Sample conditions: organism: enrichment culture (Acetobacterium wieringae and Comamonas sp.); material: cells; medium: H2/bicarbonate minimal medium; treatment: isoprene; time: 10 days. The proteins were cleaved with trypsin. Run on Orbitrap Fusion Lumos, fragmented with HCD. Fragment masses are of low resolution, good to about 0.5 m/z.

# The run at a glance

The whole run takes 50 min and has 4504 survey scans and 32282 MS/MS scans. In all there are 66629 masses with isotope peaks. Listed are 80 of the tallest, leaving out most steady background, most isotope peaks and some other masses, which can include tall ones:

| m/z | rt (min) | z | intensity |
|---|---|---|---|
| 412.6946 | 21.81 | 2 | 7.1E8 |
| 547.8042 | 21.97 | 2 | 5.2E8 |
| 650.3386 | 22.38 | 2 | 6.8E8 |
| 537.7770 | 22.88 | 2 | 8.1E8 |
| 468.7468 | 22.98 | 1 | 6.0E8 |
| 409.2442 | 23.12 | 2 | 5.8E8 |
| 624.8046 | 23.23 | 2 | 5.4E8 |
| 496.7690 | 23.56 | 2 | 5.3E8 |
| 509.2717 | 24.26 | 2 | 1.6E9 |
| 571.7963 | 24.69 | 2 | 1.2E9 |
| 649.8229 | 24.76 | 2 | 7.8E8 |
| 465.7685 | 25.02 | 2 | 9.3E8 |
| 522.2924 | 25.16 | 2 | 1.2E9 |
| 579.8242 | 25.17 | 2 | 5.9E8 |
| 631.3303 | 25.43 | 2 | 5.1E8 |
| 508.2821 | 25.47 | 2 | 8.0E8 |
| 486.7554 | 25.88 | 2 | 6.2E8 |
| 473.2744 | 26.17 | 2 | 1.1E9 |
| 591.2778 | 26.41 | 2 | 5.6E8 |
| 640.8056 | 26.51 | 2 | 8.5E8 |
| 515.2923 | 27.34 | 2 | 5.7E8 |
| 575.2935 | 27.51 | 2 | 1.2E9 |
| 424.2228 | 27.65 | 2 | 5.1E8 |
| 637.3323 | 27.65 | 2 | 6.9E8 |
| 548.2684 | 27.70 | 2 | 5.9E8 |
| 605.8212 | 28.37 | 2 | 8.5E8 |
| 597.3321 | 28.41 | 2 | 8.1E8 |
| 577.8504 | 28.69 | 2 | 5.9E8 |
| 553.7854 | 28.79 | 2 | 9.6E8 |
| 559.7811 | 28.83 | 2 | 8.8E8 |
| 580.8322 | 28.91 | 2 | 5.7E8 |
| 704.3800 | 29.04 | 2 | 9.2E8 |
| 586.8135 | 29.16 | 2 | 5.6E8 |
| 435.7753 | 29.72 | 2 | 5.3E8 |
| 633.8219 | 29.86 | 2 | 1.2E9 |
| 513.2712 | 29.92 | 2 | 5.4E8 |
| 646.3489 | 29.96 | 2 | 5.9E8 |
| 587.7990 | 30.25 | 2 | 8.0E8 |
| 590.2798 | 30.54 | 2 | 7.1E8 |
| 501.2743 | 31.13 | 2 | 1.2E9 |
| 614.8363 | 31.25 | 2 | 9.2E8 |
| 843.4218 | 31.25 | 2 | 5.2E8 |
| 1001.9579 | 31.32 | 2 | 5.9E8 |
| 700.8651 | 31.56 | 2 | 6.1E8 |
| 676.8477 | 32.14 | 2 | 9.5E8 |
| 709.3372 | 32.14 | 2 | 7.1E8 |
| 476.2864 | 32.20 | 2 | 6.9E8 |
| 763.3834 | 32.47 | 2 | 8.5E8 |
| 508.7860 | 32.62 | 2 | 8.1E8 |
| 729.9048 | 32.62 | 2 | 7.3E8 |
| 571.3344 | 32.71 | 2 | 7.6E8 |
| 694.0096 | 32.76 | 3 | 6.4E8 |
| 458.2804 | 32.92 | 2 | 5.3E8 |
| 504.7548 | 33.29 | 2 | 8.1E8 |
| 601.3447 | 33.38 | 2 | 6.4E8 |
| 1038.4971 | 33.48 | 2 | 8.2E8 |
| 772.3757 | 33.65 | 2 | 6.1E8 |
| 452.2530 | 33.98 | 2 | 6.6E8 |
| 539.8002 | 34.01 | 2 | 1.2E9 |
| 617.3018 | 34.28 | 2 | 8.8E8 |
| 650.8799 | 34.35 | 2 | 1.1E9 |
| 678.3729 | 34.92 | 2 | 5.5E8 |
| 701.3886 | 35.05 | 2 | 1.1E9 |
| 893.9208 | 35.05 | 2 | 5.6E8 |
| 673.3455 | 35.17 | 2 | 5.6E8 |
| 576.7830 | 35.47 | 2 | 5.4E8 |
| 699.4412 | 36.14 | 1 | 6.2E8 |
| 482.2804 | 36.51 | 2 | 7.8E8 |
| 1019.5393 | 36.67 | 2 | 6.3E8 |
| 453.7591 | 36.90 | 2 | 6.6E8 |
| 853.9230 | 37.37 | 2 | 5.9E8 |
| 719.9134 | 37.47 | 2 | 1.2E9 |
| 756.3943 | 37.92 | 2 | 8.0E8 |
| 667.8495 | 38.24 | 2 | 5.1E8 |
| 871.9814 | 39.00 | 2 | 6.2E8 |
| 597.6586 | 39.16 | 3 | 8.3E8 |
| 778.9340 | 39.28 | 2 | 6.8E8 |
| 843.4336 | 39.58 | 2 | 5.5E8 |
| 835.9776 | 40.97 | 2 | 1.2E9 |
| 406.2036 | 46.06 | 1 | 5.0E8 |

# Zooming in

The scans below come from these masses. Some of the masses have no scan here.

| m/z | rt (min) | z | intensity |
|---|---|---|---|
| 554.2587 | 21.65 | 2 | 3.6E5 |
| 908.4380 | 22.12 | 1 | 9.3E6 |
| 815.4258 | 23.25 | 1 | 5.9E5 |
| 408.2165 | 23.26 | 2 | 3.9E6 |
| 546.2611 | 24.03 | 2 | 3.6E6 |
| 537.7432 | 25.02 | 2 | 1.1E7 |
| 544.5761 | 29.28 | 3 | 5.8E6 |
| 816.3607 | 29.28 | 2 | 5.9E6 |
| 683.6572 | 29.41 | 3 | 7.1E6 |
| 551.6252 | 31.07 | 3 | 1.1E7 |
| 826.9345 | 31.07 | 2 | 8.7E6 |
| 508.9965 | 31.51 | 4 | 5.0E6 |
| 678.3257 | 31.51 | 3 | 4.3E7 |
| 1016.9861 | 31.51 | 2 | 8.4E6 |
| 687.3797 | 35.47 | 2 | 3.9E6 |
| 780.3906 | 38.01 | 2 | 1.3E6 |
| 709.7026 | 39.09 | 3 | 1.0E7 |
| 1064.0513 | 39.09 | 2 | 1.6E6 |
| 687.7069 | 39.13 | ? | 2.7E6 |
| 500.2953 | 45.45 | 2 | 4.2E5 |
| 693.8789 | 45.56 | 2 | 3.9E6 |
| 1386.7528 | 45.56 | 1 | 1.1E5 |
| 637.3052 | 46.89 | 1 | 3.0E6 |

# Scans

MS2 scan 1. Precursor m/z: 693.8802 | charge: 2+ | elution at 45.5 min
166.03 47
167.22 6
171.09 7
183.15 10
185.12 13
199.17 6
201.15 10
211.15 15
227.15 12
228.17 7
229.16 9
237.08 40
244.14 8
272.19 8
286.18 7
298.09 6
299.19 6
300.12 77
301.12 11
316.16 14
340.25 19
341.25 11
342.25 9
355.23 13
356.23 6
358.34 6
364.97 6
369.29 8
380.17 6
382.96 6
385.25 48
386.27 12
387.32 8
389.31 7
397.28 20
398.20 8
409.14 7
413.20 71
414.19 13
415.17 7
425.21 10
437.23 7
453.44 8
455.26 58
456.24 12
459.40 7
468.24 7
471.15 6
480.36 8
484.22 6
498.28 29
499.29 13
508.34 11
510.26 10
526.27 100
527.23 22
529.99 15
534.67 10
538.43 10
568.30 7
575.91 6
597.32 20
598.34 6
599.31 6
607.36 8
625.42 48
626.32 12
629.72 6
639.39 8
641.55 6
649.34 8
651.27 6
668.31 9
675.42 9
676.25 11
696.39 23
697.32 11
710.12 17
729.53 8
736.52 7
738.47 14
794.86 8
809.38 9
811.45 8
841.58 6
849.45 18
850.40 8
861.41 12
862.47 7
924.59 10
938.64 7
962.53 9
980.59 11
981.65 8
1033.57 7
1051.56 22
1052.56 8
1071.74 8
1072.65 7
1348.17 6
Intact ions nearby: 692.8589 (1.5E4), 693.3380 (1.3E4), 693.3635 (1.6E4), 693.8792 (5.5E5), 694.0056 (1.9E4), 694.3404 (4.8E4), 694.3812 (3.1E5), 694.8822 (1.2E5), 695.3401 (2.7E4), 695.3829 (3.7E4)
Peptide matches:
1) LADIIPIEDAVAF - 99%
Marked peaks:
  526.27 b5
  300.12 b3
  413.20 b4
  385.25 a4
  166.03 y1
  237.08 y2
  498.28 a5
  1051.56 b10
  527.23 b5 iso1
  414.19 b4 iso1
  185.12 b2
  861.41 y8
  980.59 b9
  508.34 b5-H2O
  962.53 b9-H2O
  272.19 a3
  1052.56 b10 iso1
  981.65 b9 iso1
  1033.57 b10-H2O
  862.47 y8 iso1
  736.52 b7
  651.27 y6

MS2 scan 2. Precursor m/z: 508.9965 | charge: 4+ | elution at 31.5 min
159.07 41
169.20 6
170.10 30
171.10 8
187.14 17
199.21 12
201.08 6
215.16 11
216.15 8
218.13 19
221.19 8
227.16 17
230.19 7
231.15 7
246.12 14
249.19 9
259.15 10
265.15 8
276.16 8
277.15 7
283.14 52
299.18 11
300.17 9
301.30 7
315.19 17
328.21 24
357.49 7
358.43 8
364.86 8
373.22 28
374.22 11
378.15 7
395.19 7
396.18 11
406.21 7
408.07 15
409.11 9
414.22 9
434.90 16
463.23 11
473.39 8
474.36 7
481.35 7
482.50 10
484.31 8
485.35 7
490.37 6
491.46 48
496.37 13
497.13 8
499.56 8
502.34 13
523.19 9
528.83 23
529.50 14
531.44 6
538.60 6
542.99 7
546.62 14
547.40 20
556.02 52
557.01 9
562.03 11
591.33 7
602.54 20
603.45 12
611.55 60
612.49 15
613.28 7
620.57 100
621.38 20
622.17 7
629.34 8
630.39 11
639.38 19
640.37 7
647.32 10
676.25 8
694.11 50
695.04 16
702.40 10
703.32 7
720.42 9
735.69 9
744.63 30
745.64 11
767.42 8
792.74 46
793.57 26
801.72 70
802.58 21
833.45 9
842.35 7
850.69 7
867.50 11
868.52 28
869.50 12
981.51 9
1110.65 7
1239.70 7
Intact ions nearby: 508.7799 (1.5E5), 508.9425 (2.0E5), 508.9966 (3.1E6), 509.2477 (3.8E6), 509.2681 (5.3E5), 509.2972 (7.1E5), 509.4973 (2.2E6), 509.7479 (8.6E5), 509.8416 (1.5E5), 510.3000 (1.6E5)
Peptide matches:
1) NMSVNTFEEITKHEPEK - 99%
Marked peaks:
  620.57 y10++
  801.72 y13++
  611.55 y10-H2O++
  556.02 y9++
  694.11 y11++
  491.46 y8++
  744.63 y12++
  868.52 y7
  373.22 y3
  328.21 y8+++
  218.13 a2
  639.38 y5
  315.19 b3-H2O
  187.14 y3++
  434.90 y7++
  246.12 b2
  502.34 y4
  869.50 y7 iso1
  463.23 y11+++
  647.32 b6
  259.15 y2-NH3
  414.22 b4-H2O or y10+++
  981.51 y8
  629.34 b6-H2O
  484.31 y4-H2O
  767.42 y6
  276.16 y2
  640.37 y5 iso1
  1239.70 y10
  1110.65 y9

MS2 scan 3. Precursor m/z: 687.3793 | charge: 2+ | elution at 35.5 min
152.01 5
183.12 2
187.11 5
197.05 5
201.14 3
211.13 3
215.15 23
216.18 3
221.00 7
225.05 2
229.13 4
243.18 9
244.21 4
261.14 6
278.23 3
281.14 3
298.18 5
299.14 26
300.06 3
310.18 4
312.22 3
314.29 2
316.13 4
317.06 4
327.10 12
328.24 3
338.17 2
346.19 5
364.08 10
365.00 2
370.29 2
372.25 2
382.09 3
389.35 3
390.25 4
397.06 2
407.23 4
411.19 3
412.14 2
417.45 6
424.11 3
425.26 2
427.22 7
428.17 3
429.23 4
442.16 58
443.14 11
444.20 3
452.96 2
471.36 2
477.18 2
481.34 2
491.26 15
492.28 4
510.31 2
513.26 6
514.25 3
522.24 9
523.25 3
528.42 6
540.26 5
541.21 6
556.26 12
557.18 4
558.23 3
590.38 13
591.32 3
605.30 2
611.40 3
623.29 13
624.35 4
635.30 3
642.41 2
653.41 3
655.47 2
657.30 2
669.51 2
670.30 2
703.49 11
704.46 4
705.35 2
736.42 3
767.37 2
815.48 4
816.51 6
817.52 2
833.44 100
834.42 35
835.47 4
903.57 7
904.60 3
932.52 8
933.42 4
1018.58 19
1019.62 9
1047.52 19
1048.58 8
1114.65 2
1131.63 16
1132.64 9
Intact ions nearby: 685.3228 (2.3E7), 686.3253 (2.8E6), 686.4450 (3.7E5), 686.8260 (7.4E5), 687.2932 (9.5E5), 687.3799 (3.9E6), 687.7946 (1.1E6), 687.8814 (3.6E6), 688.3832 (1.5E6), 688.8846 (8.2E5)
Peptide matches:
1) EIIDSLIVTENK - 99%
Marked peaks:
  215.15 a2
  1018.58 y9
  1131.63 y10
  491.26 y4
  623.29 y11++
  590.38 y5
  703.49 y6
  243.18 b2
  1019.62 y9 iso1
  1132.64 y10 iso1
  903.57 y8
  816.51 y7
  261.14 y2
  540.26 b5-H2O
  492.28 y4 iso1
  704.46 y6 iso1
  390.25 y3
  653.41 b6-H2O
  591.32 y5 iso1
  904.60 y8 iso1
  372.25 y3-H2O
  338.17 b3-H2O
  471.36 b4
  817.52 y7 iso1
  1114.65 y10-NH3

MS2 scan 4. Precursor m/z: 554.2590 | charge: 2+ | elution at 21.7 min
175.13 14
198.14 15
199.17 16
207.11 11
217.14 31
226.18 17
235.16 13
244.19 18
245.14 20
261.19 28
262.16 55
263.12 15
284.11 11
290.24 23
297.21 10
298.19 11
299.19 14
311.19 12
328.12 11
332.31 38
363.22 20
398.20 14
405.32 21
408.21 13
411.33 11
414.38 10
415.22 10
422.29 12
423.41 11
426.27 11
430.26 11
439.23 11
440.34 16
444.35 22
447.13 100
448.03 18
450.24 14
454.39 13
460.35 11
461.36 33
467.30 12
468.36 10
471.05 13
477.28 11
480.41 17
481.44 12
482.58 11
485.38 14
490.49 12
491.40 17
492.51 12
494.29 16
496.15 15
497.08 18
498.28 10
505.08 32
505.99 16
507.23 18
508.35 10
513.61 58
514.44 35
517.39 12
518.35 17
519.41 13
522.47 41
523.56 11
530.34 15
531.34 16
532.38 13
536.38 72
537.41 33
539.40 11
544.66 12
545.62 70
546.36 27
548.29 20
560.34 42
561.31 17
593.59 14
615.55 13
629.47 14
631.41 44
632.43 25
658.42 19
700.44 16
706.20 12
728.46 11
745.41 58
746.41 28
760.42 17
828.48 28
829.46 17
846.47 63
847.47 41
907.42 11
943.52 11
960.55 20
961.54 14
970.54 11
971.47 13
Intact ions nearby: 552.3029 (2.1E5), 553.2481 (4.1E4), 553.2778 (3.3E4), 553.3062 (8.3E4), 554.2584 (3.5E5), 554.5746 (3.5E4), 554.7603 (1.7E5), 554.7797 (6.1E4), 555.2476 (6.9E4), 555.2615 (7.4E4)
Peptide matches:
1) M[Oxidation]NTNAIDANK - 99%
Marked peaks:
  447.13 y4
  545.62 precursor-H2O++
  846.47 y8
  745.41 y7
  262.16 b2
  631.41 y6
  560.34 y5
  332.31 y3
  746.41 y7 iso1
  261.19 y2
  828.48 y8-H2O
  245.14 b2-NH3
  363.22 b3
  548.29 b5
  960.55 y9
  448.03 y4 iso1
  244.19 y2-NH3 or b2-H2O
  829.46 y8-H2O iso1
  561.31 y5 iso1
  961.54 y9 iso1
  430.26 y4-NH3
  477.28 b4
  943.52 y9-NH3 or b9-H2O

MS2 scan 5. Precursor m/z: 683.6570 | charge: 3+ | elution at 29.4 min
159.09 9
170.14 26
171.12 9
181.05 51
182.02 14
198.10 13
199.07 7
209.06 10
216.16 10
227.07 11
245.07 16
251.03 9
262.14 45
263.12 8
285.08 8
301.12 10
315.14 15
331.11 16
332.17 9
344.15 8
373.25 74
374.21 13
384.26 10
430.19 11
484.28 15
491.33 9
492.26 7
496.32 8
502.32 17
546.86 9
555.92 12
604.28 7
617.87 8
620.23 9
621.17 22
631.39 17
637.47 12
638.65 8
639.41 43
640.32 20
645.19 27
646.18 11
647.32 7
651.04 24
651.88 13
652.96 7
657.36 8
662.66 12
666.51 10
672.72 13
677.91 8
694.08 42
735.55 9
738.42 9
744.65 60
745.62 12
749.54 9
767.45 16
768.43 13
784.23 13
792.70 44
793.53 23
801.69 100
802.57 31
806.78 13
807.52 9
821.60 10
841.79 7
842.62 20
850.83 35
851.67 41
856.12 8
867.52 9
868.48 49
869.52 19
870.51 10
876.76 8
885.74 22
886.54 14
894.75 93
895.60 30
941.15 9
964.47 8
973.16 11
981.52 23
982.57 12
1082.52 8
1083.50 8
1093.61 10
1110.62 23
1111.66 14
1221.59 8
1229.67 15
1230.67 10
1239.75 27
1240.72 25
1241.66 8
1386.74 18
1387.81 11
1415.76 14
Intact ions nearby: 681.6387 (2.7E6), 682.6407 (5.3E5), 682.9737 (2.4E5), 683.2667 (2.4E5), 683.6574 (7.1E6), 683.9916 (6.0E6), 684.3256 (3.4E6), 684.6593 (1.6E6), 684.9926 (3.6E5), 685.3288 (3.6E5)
Relative to scan 2, the neutral mass is about 15.99 Da heavier. Shared peaks include scan 2's y8, y8++, y9, y9++, y10, y11++, y12++ and y13++. Shifted by that mass: scan 2's b2 to 262.14.
Peptide matches:
1) NM[Oxidation]SVNTFEEITKHEPEK - 99%
Marked peaks:
  801.69 y13++
  894.75 y15++
  373.25 y3
  744.65 y12++
  868.48 y7
  262.14 b2
  639.41 y5
  694.08 y11++
  850.83 y14++
  1239.75 y10
  1240.72 y10 iso1
  1110.62 y9
  981.52 y8
  640.32 y5 iso1
  869.52 y7 iso1
  1386.74 y11
  502.32 y4
  767.45 y6
  331.11 b3-H2O
  245.07 b2-NH3
  484.28 y4-H2O
  1111.66 y9 iso1
  374.21 y3 iso1
  982.57 y8 iso1
  555.92 y9++
  430.19 b4-H2O
  1387.81 y11 iso1
  384.26 y6++
  1093.61 y9-NH3
  491.33 y8++
  677.91 precursor-H2O+++
  964.47 y8-NH3
  1221.59 y10-H2O

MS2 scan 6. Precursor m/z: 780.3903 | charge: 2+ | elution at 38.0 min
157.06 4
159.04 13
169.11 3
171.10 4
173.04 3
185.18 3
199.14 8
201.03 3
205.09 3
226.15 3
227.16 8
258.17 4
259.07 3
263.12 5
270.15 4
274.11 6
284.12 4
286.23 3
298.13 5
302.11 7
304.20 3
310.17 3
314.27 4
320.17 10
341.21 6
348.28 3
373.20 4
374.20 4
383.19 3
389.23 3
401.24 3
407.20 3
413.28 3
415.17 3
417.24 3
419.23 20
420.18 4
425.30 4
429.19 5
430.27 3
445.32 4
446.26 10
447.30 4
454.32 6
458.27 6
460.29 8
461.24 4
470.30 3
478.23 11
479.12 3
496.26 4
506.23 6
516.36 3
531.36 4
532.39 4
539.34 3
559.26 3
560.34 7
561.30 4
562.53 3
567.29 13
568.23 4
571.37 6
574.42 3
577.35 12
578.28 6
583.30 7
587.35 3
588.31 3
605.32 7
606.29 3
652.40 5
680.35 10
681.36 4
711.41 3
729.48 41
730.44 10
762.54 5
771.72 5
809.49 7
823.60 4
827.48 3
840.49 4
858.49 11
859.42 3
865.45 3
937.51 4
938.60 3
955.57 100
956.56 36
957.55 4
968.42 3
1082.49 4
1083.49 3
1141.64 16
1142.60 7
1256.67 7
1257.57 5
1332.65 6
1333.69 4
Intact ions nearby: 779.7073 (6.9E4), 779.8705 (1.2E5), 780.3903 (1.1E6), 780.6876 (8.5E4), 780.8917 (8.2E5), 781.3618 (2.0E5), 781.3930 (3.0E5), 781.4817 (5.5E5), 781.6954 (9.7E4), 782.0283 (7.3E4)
Peptide matches:
1) VGFDWPEPTAALEK - 99%
Marked peaks:
  955.57 y9
  729.48 y7
  956.56 y9 iso1
  419.23 b4
  1141.64 y10
  159.04 immonium W
  577.35 a5
  478.23 y9++
  858.49 y8
  730.44 y7 iso1
  460.29 y4
  605.32 b5
  1142.60 y10 iso1
  531.36 y5
  258.17 y2-H2O
  1082.49 b10-H2O
  840.49 y8-H2O
  157.06 b2
  420.18 b4 iso1
  937.51 y9-H2O
  587.35 b5-H2O
  1083.49 b10-H2O iso1
  304.20 b3
  401.24 b4-H2O
  286.23 b3-H2O
  711.41 y7-H2O
  389.23 y3
  859.42 y8 iso1
  606.29 b5 iso1

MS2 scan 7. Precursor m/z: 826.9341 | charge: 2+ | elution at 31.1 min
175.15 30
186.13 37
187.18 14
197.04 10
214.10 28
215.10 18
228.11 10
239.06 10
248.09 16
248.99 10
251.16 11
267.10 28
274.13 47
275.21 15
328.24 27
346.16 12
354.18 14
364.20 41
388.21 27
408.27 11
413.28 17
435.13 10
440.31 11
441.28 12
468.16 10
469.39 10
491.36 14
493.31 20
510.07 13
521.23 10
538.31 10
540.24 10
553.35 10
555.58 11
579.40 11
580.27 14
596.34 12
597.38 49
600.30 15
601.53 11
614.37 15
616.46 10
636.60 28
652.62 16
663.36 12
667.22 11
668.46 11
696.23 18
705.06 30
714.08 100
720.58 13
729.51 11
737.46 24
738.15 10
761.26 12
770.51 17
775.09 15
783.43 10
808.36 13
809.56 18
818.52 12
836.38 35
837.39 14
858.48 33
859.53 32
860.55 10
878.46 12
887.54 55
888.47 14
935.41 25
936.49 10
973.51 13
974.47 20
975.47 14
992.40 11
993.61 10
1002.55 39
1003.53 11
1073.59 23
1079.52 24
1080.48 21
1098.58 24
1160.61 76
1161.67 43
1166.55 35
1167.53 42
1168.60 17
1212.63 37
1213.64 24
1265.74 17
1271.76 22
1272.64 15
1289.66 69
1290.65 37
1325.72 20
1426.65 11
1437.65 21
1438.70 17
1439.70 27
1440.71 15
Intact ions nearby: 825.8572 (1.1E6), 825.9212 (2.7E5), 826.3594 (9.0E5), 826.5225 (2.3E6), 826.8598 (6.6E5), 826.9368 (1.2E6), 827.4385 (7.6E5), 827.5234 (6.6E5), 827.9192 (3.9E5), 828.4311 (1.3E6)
Peptide matches:
1) LLHESADGTLLDVNR - 99%
Marked peaks:
  714.08 y13++
  1160.61 y11
  1289.66 y12
  887.54 y8
  1161.67 y11 iso1
  364.20 b3
  1002.55 y9
  1290.65 y12 iso1
  175.15 y1
  388.21 y3
  1073.59 y10
  493.31 b4
  770.51 y14++
  1265.74 b12
  888.47 y8 iso1
  580.27 b5
  346.16 b3-H2O
  729.51 y6
  1003.53 y9 iso1
  1426.65 y13
  616.46 y5

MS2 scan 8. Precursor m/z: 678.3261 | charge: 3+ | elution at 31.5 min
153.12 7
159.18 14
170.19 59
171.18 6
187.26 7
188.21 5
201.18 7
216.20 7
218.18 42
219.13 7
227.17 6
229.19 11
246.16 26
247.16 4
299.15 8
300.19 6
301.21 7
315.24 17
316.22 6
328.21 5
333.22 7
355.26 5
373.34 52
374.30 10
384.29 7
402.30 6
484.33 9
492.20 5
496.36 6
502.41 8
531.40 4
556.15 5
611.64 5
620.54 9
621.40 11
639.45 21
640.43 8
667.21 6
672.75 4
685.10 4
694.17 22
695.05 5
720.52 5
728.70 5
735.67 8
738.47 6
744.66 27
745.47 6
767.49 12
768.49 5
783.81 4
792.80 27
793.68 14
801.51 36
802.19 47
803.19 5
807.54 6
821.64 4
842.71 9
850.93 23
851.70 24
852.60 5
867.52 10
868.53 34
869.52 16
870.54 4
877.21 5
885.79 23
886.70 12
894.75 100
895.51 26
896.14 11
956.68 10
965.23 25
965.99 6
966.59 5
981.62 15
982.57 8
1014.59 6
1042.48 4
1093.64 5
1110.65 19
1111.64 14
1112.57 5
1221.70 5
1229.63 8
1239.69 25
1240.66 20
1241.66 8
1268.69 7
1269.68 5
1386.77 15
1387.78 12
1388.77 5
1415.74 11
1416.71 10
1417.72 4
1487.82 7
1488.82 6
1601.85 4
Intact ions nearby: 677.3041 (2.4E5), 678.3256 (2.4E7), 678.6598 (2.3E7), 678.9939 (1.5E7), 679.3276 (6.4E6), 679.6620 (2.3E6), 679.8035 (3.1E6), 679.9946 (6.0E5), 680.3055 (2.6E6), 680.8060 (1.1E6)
Same neutral mass as scan 2, in a different charge state and at about the same time. Shared peaks include scan 2's y7, y8, y9, y10, y10++, y11++, y12++ and y13++.
Peptide matches:
1) NMSVNTFEEITKHEPEK - 99%
Marked peaks:
  894.75 y15++
  373.34 y3
  218.18 a2
  801.51 y13++
  868.53 y7
  744.66 y12++
  246.16 b2
  1239.69 y10
  850.93 y14++
  694.17 y11++
  639.45 y5
  1240.66 y10 iso1
  1110.65 y9
  869.52 y7 iso1
  1386.77 y11
  981.62 y8
  1111.64 y9 iso1
  1387.78 y11 iso1
  767.49 y6
  229.19 b2-NH3
  621.40 y5-H2O
  374.30 y3 iso1
  620.54 y10++
  484.33 y4-H2O
  502.41 y4
  982.57 y8 iso1
  735.67 y12-H2O++
  640.43 y5 iso1
  187.26 y3++
  1487.82 y12
  384.29 y6++
  333.22 b3
  1488.82 y12 iso1
  768.49 y6 iso1
  1093.64 y9-NH3
  1221.70 y10-H2O
  355.26 y3-H2O
  1601.85 y13

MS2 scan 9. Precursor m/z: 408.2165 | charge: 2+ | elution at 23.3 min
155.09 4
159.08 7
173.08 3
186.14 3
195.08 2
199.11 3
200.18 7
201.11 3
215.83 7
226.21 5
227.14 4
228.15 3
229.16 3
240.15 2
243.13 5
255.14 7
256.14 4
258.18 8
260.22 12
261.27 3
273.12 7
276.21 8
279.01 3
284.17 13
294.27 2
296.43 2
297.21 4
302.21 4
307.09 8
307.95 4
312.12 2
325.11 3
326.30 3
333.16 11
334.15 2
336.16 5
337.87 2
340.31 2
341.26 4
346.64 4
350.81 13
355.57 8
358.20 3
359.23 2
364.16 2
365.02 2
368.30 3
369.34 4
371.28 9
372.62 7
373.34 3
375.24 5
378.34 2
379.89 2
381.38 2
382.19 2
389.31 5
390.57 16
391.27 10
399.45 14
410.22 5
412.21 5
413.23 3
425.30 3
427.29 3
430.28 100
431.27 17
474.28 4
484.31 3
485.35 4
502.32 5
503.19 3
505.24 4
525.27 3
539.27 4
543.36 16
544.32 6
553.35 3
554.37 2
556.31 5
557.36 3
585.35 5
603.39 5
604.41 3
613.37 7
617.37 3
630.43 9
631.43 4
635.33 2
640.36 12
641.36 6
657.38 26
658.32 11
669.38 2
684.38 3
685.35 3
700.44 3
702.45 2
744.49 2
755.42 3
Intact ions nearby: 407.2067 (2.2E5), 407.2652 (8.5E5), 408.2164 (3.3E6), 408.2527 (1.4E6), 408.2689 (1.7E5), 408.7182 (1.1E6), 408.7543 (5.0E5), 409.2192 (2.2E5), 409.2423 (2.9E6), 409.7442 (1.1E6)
Peptide matches:
1) GTNLPGEK - 98%
Marked peaks:
  430.28 y4
  657.38 y6
  431.27 y4 iso1
  543.36 y5
  399.45 precursor-H2O++
  640.36 y6-NH3
  333.16 y3
  658.32 y6 iso1
  258.18 y2-H2O
  276.21 y2
  159.08 b2
  255.14 b3-H2O
  273.12 b3
  544.32 y5 iso1
  412.21 y4-H2O
  669.38 b7

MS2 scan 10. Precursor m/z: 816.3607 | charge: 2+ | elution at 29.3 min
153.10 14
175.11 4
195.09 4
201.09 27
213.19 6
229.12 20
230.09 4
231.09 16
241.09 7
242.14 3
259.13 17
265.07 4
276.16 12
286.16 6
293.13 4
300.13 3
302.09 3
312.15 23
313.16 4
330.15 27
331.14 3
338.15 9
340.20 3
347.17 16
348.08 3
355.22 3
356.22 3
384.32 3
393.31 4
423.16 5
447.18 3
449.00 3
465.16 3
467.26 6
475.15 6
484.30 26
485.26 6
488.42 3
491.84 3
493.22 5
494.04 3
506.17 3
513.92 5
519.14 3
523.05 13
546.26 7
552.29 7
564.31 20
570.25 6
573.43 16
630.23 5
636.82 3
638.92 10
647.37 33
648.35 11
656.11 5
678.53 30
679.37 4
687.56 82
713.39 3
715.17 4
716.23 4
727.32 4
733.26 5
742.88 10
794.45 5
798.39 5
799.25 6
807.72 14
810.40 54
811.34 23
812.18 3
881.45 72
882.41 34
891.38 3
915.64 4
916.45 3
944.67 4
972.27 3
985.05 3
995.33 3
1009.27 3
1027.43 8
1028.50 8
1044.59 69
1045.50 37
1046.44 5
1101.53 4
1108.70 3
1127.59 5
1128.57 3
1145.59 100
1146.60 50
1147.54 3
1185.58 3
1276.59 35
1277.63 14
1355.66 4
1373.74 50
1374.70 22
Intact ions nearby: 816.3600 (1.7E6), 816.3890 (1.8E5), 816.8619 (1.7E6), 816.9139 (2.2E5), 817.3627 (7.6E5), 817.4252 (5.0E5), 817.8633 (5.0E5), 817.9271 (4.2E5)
Peptide matches:
1) EEPMTYAYYHATR - 99%
Marked peaks:
  1145.59 y9
  687.56 y11++
  881.45 y7
  1044.59 y8
  810.40 y6
  1146.60 y9 iso1
  1373.74 y11
  1045.50 y8 iso1
  1276.59 y10
  882.41 y7 iso1
  647.37 y5
  678.53 y11-H2O++
  330.15 y3-NH3
  484.30 y4
  811.34 y6 iso1
  1374.70 y11 iso1
  564.31 y9-H2O++
  259.13 b2
  573.43 y9++
  231.09 a2
  347.17 y3
  1277.63 y10 iso1
  807.72 precursor-H2O++
  523.05 y8++
  276.16 y2
  648.35 y5 iso1
  638.92 y10++
  742.88 y12-H2O++
  338.15 b3-H2O
  241.09 b2-H2O
  570.25 b5-H2O
  467.26 y4-NH3
  485.26 y4 iso1
  733.26 b6-H2O
  1127.59 y9-H2O
  1355.66 y11-H2O
  175.11 y1
  356.22 b3

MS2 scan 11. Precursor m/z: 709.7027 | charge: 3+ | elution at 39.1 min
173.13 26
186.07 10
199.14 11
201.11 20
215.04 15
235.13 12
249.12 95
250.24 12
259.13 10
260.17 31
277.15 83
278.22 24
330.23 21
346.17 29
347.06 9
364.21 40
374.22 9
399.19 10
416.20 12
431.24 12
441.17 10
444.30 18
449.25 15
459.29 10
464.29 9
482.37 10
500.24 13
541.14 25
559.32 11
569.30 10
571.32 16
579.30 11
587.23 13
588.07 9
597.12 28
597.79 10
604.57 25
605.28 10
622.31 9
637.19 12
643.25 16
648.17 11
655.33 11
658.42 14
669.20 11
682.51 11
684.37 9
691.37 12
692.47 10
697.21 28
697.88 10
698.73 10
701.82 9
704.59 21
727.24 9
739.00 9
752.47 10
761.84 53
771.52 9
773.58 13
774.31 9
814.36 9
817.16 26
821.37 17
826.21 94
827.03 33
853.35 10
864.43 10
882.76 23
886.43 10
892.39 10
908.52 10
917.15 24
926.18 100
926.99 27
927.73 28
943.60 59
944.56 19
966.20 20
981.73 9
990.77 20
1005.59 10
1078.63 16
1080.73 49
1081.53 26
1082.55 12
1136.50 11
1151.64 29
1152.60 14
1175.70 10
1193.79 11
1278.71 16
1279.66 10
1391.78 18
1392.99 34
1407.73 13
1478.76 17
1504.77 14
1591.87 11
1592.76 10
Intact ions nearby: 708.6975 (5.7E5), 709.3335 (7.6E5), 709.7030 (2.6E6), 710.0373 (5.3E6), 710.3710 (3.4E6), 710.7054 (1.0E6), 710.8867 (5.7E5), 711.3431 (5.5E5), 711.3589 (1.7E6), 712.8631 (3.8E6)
Peptide matches:
1) FESIEEGALAHGIDVDALIK - 99%
Marked peaks:
  926.18 y18++
  249.12 a2
  826.21 y16++
  277.15 b2
  943.60 y9
  761.84 y15++
  1080.73 y10
  364.21 b3
  1392.99 y14
  260.17 y2
  1151.64 y11
  346.17 b3-H2O
  697.21 y14++
  541.14 y10++
  882.76 y17++
  990.77 y19++
  944.56 y9 iso1
  444.30 y4
  1152.60 y11 iso1
  658.42 y6
  773.58 y7
  559.32 y5
  886.43 y8
  259.13 b2-H2O
  774.31 b7-H2O

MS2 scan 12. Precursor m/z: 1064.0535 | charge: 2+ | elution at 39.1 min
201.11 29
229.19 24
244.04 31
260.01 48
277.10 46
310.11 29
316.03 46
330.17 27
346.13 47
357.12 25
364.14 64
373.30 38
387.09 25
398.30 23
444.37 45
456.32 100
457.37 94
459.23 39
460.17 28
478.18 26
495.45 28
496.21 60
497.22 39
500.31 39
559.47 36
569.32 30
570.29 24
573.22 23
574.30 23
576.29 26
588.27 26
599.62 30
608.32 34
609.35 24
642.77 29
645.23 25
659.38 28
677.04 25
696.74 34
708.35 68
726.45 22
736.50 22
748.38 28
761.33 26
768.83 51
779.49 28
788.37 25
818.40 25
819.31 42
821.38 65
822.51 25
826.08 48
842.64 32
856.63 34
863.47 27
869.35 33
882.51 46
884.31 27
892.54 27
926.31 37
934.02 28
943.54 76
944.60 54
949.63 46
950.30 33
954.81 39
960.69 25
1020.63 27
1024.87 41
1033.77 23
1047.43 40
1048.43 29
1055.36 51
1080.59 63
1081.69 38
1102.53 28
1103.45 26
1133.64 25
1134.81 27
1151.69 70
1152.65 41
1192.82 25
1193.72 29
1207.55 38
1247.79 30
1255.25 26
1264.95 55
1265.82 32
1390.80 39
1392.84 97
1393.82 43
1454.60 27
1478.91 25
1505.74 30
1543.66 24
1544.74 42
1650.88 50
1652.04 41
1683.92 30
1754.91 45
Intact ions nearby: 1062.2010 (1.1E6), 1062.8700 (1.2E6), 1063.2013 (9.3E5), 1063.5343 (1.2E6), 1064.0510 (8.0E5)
The same neutral mass as scan 11, at another charge and at about the same time. The peaks in common include scan 11's y4, y5, y9, y10, y11, y14, y16++ and y17++.
Peptide matches:
1) FESIEEGALAHGIDVDALIK - 99%
Marked peaks:
  1392.84 y14
  943.54 y9
  1151.69 y11
  364.14 b3
  1080.59 y10
  944.60 y9 iso1
  1055.36 precursor-H2O++
  1650.88 y16
  826.08 y16++
  346.13 b3-H2O
  277.10 b2
  882.51 y17++
  1754.91 b17
  444.37 y4
  1393.82 y14 iso1
  1652.04 y16 iso1
  1152.65 y11 iso1
  1047.43 b10
  459.23 b4-H2O
  373.30 y3
  1081.69 y10 iso1
  559.47 y5
  1683.92 b16
  1048.43 b10 iso1
  659.38 y13-H2O++
  863.47 b8
  588.27 b5-H2O
  576.29 y11++
  761.33 y15++
  1133.64 y11-H2O

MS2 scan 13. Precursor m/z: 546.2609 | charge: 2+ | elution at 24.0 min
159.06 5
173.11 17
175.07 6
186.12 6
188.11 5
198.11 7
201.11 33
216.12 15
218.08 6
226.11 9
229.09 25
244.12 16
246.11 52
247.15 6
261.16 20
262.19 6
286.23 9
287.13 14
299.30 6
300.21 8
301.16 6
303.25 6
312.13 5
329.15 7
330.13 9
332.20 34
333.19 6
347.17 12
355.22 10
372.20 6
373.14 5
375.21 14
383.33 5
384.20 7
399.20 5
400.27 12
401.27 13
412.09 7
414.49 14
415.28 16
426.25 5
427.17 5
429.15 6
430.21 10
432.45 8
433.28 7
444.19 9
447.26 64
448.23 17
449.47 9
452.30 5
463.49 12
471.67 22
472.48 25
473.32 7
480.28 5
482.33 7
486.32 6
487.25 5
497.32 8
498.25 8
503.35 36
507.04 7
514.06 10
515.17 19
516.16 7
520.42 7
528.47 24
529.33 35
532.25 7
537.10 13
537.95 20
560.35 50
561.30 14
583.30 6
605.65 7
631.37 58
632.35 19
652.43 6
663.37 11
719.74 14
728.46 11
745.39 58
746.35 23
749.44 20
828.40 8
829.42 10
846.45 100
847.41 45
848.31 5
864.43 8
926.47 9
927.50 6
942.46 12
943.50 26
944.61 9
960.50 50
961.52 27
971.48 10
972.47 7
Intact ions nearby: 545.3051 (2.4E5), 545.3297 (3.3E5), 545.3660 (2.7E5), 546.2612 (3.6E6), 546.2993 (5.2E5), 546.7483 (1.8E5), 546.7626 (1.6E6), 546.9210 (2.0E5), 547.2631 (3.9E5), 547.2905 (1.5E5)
Relative to scan 4, this peptide measures about 16.00 Da lighter. Shared peaks include that scan's y2, y3, y4, y5, y6, y7, y8 and y9. Shifted by that mass: that scan's b2 to 246.11, b3 to 347.17, b5 to 532.25.
Peptide matches:
1) MNTNAIDANK - 99%
Marked peaks:
  846.45 y8
  447.26 y4
  745.39 y7
  631.37 y6
  246.11 b2
  960.50 y9
  560.35 y5
  847.41 y8 iso1
  332.20 y3
  961.52 y9 iso1
  943.50 y9-NH3
  229.09 b2-NH3
  746.35 y7 iso1
  261.16 y2
  632.35 y6 iso1
  515.17 b5-NH3
  448.23 y4 iso1
  244.12 y2-NH3
  561.30 y5 iso1
  347.17 b3
  942.46 y9-H2O
  829.42 y8-NH3
  430.21 y4-NH3
  944.61 y9-NH3 iso1
  444.19 b4-NH3
  330.13 b3-NH3
  828.40 y8-H2O
  516.16 b5-NH3 iso1
  329.15 b3-H2O
  532.25 b5
  218.08 a2
  429.15 y4-H2O

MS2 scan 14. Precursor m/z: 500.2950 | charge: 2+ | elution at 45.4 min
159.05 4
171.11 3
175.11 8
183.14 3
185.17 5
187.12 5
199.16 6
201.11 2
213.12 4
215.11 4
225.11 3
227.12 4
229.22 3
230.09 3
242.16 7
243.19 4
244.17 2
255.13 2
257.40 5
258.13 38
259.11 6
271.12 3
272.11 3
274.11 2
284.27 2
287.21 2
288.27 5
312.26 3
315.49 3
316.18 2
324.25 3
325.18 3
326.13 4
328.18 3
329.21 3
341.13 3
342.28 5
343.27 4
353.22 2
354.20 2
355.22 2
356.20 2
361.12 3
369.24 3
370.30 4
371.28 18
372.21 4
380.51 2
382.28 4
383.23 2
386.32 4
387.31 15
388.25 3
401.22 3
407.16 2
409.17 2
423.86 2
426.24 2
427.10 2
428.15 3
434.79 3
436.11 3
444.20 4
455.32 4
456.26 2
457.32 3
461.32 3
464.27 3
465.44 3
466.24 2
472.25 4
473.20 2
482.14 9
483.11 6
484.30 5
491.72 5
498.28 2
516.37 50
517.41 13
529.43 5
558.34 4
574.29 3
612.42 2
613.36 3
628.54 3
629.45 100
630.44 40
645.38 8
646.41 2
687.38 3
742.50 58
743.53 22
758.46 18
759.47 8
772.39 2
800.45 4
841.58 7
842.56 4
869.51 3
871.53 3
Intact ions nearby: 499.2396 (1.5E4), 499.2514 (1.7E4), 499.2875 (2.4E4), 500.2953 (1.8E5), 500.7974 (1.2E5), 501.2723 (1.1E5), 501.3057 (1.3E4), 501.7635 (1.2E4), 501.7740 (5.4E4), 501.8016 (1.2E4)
Peptide matches:
1) [Carbamyl]-DVILEVLR - 80%
2) something else - 20%
Marked peaks:
  629.45 y5
  742.50 y6
  516.37 y4
  630.44 y5 iso1
  258.13 b2
  743.53 y6 iso1
  371.28 b3
  387.31 y3
  517.41 y4 iso1
  175.11 y1
  841.58 y7
  288.27 y2
  372.21 b3 iso1
  842.56 y7 iso1
  370.30 y3-NH3
  159.05 b1
  388.25 y3 iso1
  613.36 b5
  353.22 b3-H2O
  612.42 y5-NH3

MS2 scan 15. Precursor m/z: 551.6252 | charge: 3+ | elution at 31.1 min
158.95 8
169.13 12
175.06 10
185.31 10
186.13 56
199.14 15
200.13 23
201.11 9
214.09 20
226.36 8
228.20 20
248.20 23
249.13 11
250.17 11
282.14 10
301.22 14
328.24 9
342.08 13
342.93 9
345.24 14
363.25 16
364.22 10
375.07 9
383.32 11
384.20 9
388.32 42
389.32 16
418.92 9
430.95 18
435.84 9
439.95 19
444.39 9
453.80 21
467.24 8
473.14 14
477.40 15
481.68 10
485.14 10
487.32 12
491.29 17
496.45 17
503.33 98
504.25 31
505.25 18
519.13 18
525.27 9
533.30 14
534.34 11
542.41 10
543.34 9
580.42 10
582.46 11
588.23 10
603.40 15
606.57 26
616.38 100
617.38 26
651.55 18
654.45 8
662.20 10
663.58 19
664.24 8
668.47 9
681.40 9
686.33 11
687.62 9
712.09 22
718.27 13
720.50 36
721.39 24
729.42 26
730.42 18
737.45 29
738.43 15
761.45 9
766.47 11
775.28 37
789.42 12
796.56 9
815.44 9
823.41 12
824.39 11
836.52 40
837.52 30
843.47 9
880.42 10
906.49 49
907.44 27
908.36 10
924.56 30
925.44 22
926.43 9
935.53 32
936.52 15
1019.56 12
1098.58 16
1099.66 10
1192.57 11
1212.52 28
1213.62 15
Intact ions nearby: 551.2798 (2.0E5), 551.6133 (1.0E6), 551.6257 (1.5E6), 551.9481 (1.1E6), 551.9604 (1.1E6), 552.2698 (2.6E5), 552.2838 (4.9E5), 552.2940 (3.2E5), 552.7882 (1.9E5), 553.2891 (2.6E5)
Same neutral mass as scan 7, in a different charge state and at about the same time. Recurring here: that scan's b5, y3, y5 and y6.
Peptide matches:
1) LLHESADGTLLDVNR - 99%
Marked peaks:
  616.38 y5
  503.33 y4
  906.49 b9-H2O
  388.32 y3
  504.25 y4 iso1
  924.56 b9
  907.44 b9-H2O iso1
  617.38 y5 iso1
  729.42 y6
  925.44 b9 iso1
  389.32 y3 iso1
  1019.56 b10-H2O
  823.41 b8
  766.47 b7
  580.42 b5
  444.39 y8++

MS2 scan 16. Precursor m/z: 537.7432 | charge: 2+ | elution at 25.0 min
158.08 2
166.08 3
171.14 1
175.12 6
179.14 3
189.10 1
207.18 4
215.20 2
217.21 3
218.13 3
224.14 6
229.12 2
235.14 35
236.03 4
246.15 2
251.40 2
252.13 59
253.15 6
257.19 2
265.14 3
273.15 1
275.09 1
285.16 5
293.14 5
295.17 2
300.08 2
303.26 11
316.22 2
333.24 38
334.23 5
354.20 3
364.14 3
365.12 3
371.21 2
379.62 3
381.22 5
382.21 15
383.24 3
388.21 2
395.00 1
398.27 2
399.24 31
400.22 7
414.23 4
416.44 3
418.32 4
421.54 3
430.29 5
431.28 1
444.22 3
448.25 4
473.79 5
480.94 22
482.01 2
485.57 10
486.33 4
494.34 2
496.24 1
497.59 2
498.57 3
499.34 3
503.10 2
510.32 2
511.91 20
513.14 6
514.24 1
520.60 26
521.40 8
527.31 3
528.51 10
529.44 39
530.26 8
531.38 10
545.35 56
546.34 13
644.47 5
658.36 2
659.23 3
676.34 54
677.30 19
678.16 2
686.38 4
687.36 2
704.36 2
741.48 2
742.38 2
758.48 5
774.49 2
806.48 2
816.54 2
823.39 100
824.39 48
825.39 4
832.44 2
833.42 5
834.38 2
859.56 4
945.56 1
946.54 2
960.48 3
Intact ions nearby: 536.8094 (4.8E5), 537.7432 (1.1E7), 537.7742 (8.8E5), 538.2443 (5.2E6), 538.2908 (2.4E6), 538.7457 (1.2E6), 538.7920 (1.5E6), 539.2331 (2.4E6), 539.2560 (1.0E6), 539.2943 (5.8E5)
Peptide matches:
1) NHFMPDTGR - 99%
Marked peaks:
  823.39 y7
  252.13 b2
  545.35 y5
  676.34 y6
  824.39 y7 iso1
  333.24 y3
  235.14 b2-NH3
  399.24 b3
  480.94 y8++
  677.30 y6 iso1
  382.21 b3-NH3
  546.34 y5 iso1
  530.26 b4
  400.22 b3 iso1
  224.14 a2
  175.12 y1
  381.22 b3-H2O
  430.29 y4-H2O
  448.25 y4
  527.31 y5-H2O
  383.24 b3-NH3 iso1
  960.48 y8
  316.22 y3-NH3

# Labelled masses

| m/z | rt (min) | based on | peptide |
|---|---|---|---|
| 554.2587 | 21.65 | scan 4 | M[Oxidation]NTNAIDANK |
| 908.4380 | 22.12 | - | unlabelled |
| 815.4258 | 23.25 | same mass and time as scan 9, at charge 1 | GTNLPGEK |
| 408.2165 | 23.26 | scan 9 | GTNLPGEK |
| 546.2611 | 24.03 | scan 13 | MNTNAIDANK |
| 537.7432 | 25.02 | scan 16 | NHFMPDTGR |
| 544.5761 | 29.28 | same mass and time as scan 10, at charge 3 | EEPMTYAYYHATR |
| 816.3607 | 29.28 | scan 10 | EEPMTYAYYHATR |
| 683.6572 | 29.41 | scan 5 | NM[Oxidation]SVNTFEEITKHEPEK |
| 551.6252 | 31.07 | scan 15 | LLHESADGTLLDVNR |
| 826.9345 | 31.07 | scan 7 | LLHESADGTLLDVNR |
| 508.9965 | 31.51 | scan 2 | NMSVNTFEEITKHEPEK |
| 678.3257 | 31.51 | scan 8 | NMSVNTFEEITKHEPEK |
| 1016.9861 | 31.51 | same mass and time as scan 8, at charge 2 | NMSVNTFEEITKHEPEK |
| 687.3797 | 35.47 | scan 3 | EIIDSLIVTENK |
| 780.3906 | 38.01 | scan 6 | VGFDWPEPTAALEK |
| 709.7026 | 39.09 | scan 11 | FESIEEGALAHGIDVDALIK |
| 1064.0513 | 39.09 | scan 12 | FESIEEGALAHGIDVDALIK |
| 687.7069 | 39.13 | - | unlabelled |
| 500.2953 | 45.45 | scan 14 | [Carbamyl]-DVILEVLR (uncertain) |
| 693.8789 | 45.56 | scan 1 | LADIIPIEDAVAF |
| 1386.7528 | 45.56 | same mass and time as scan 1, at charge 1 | LADIIPIEDAVAF |
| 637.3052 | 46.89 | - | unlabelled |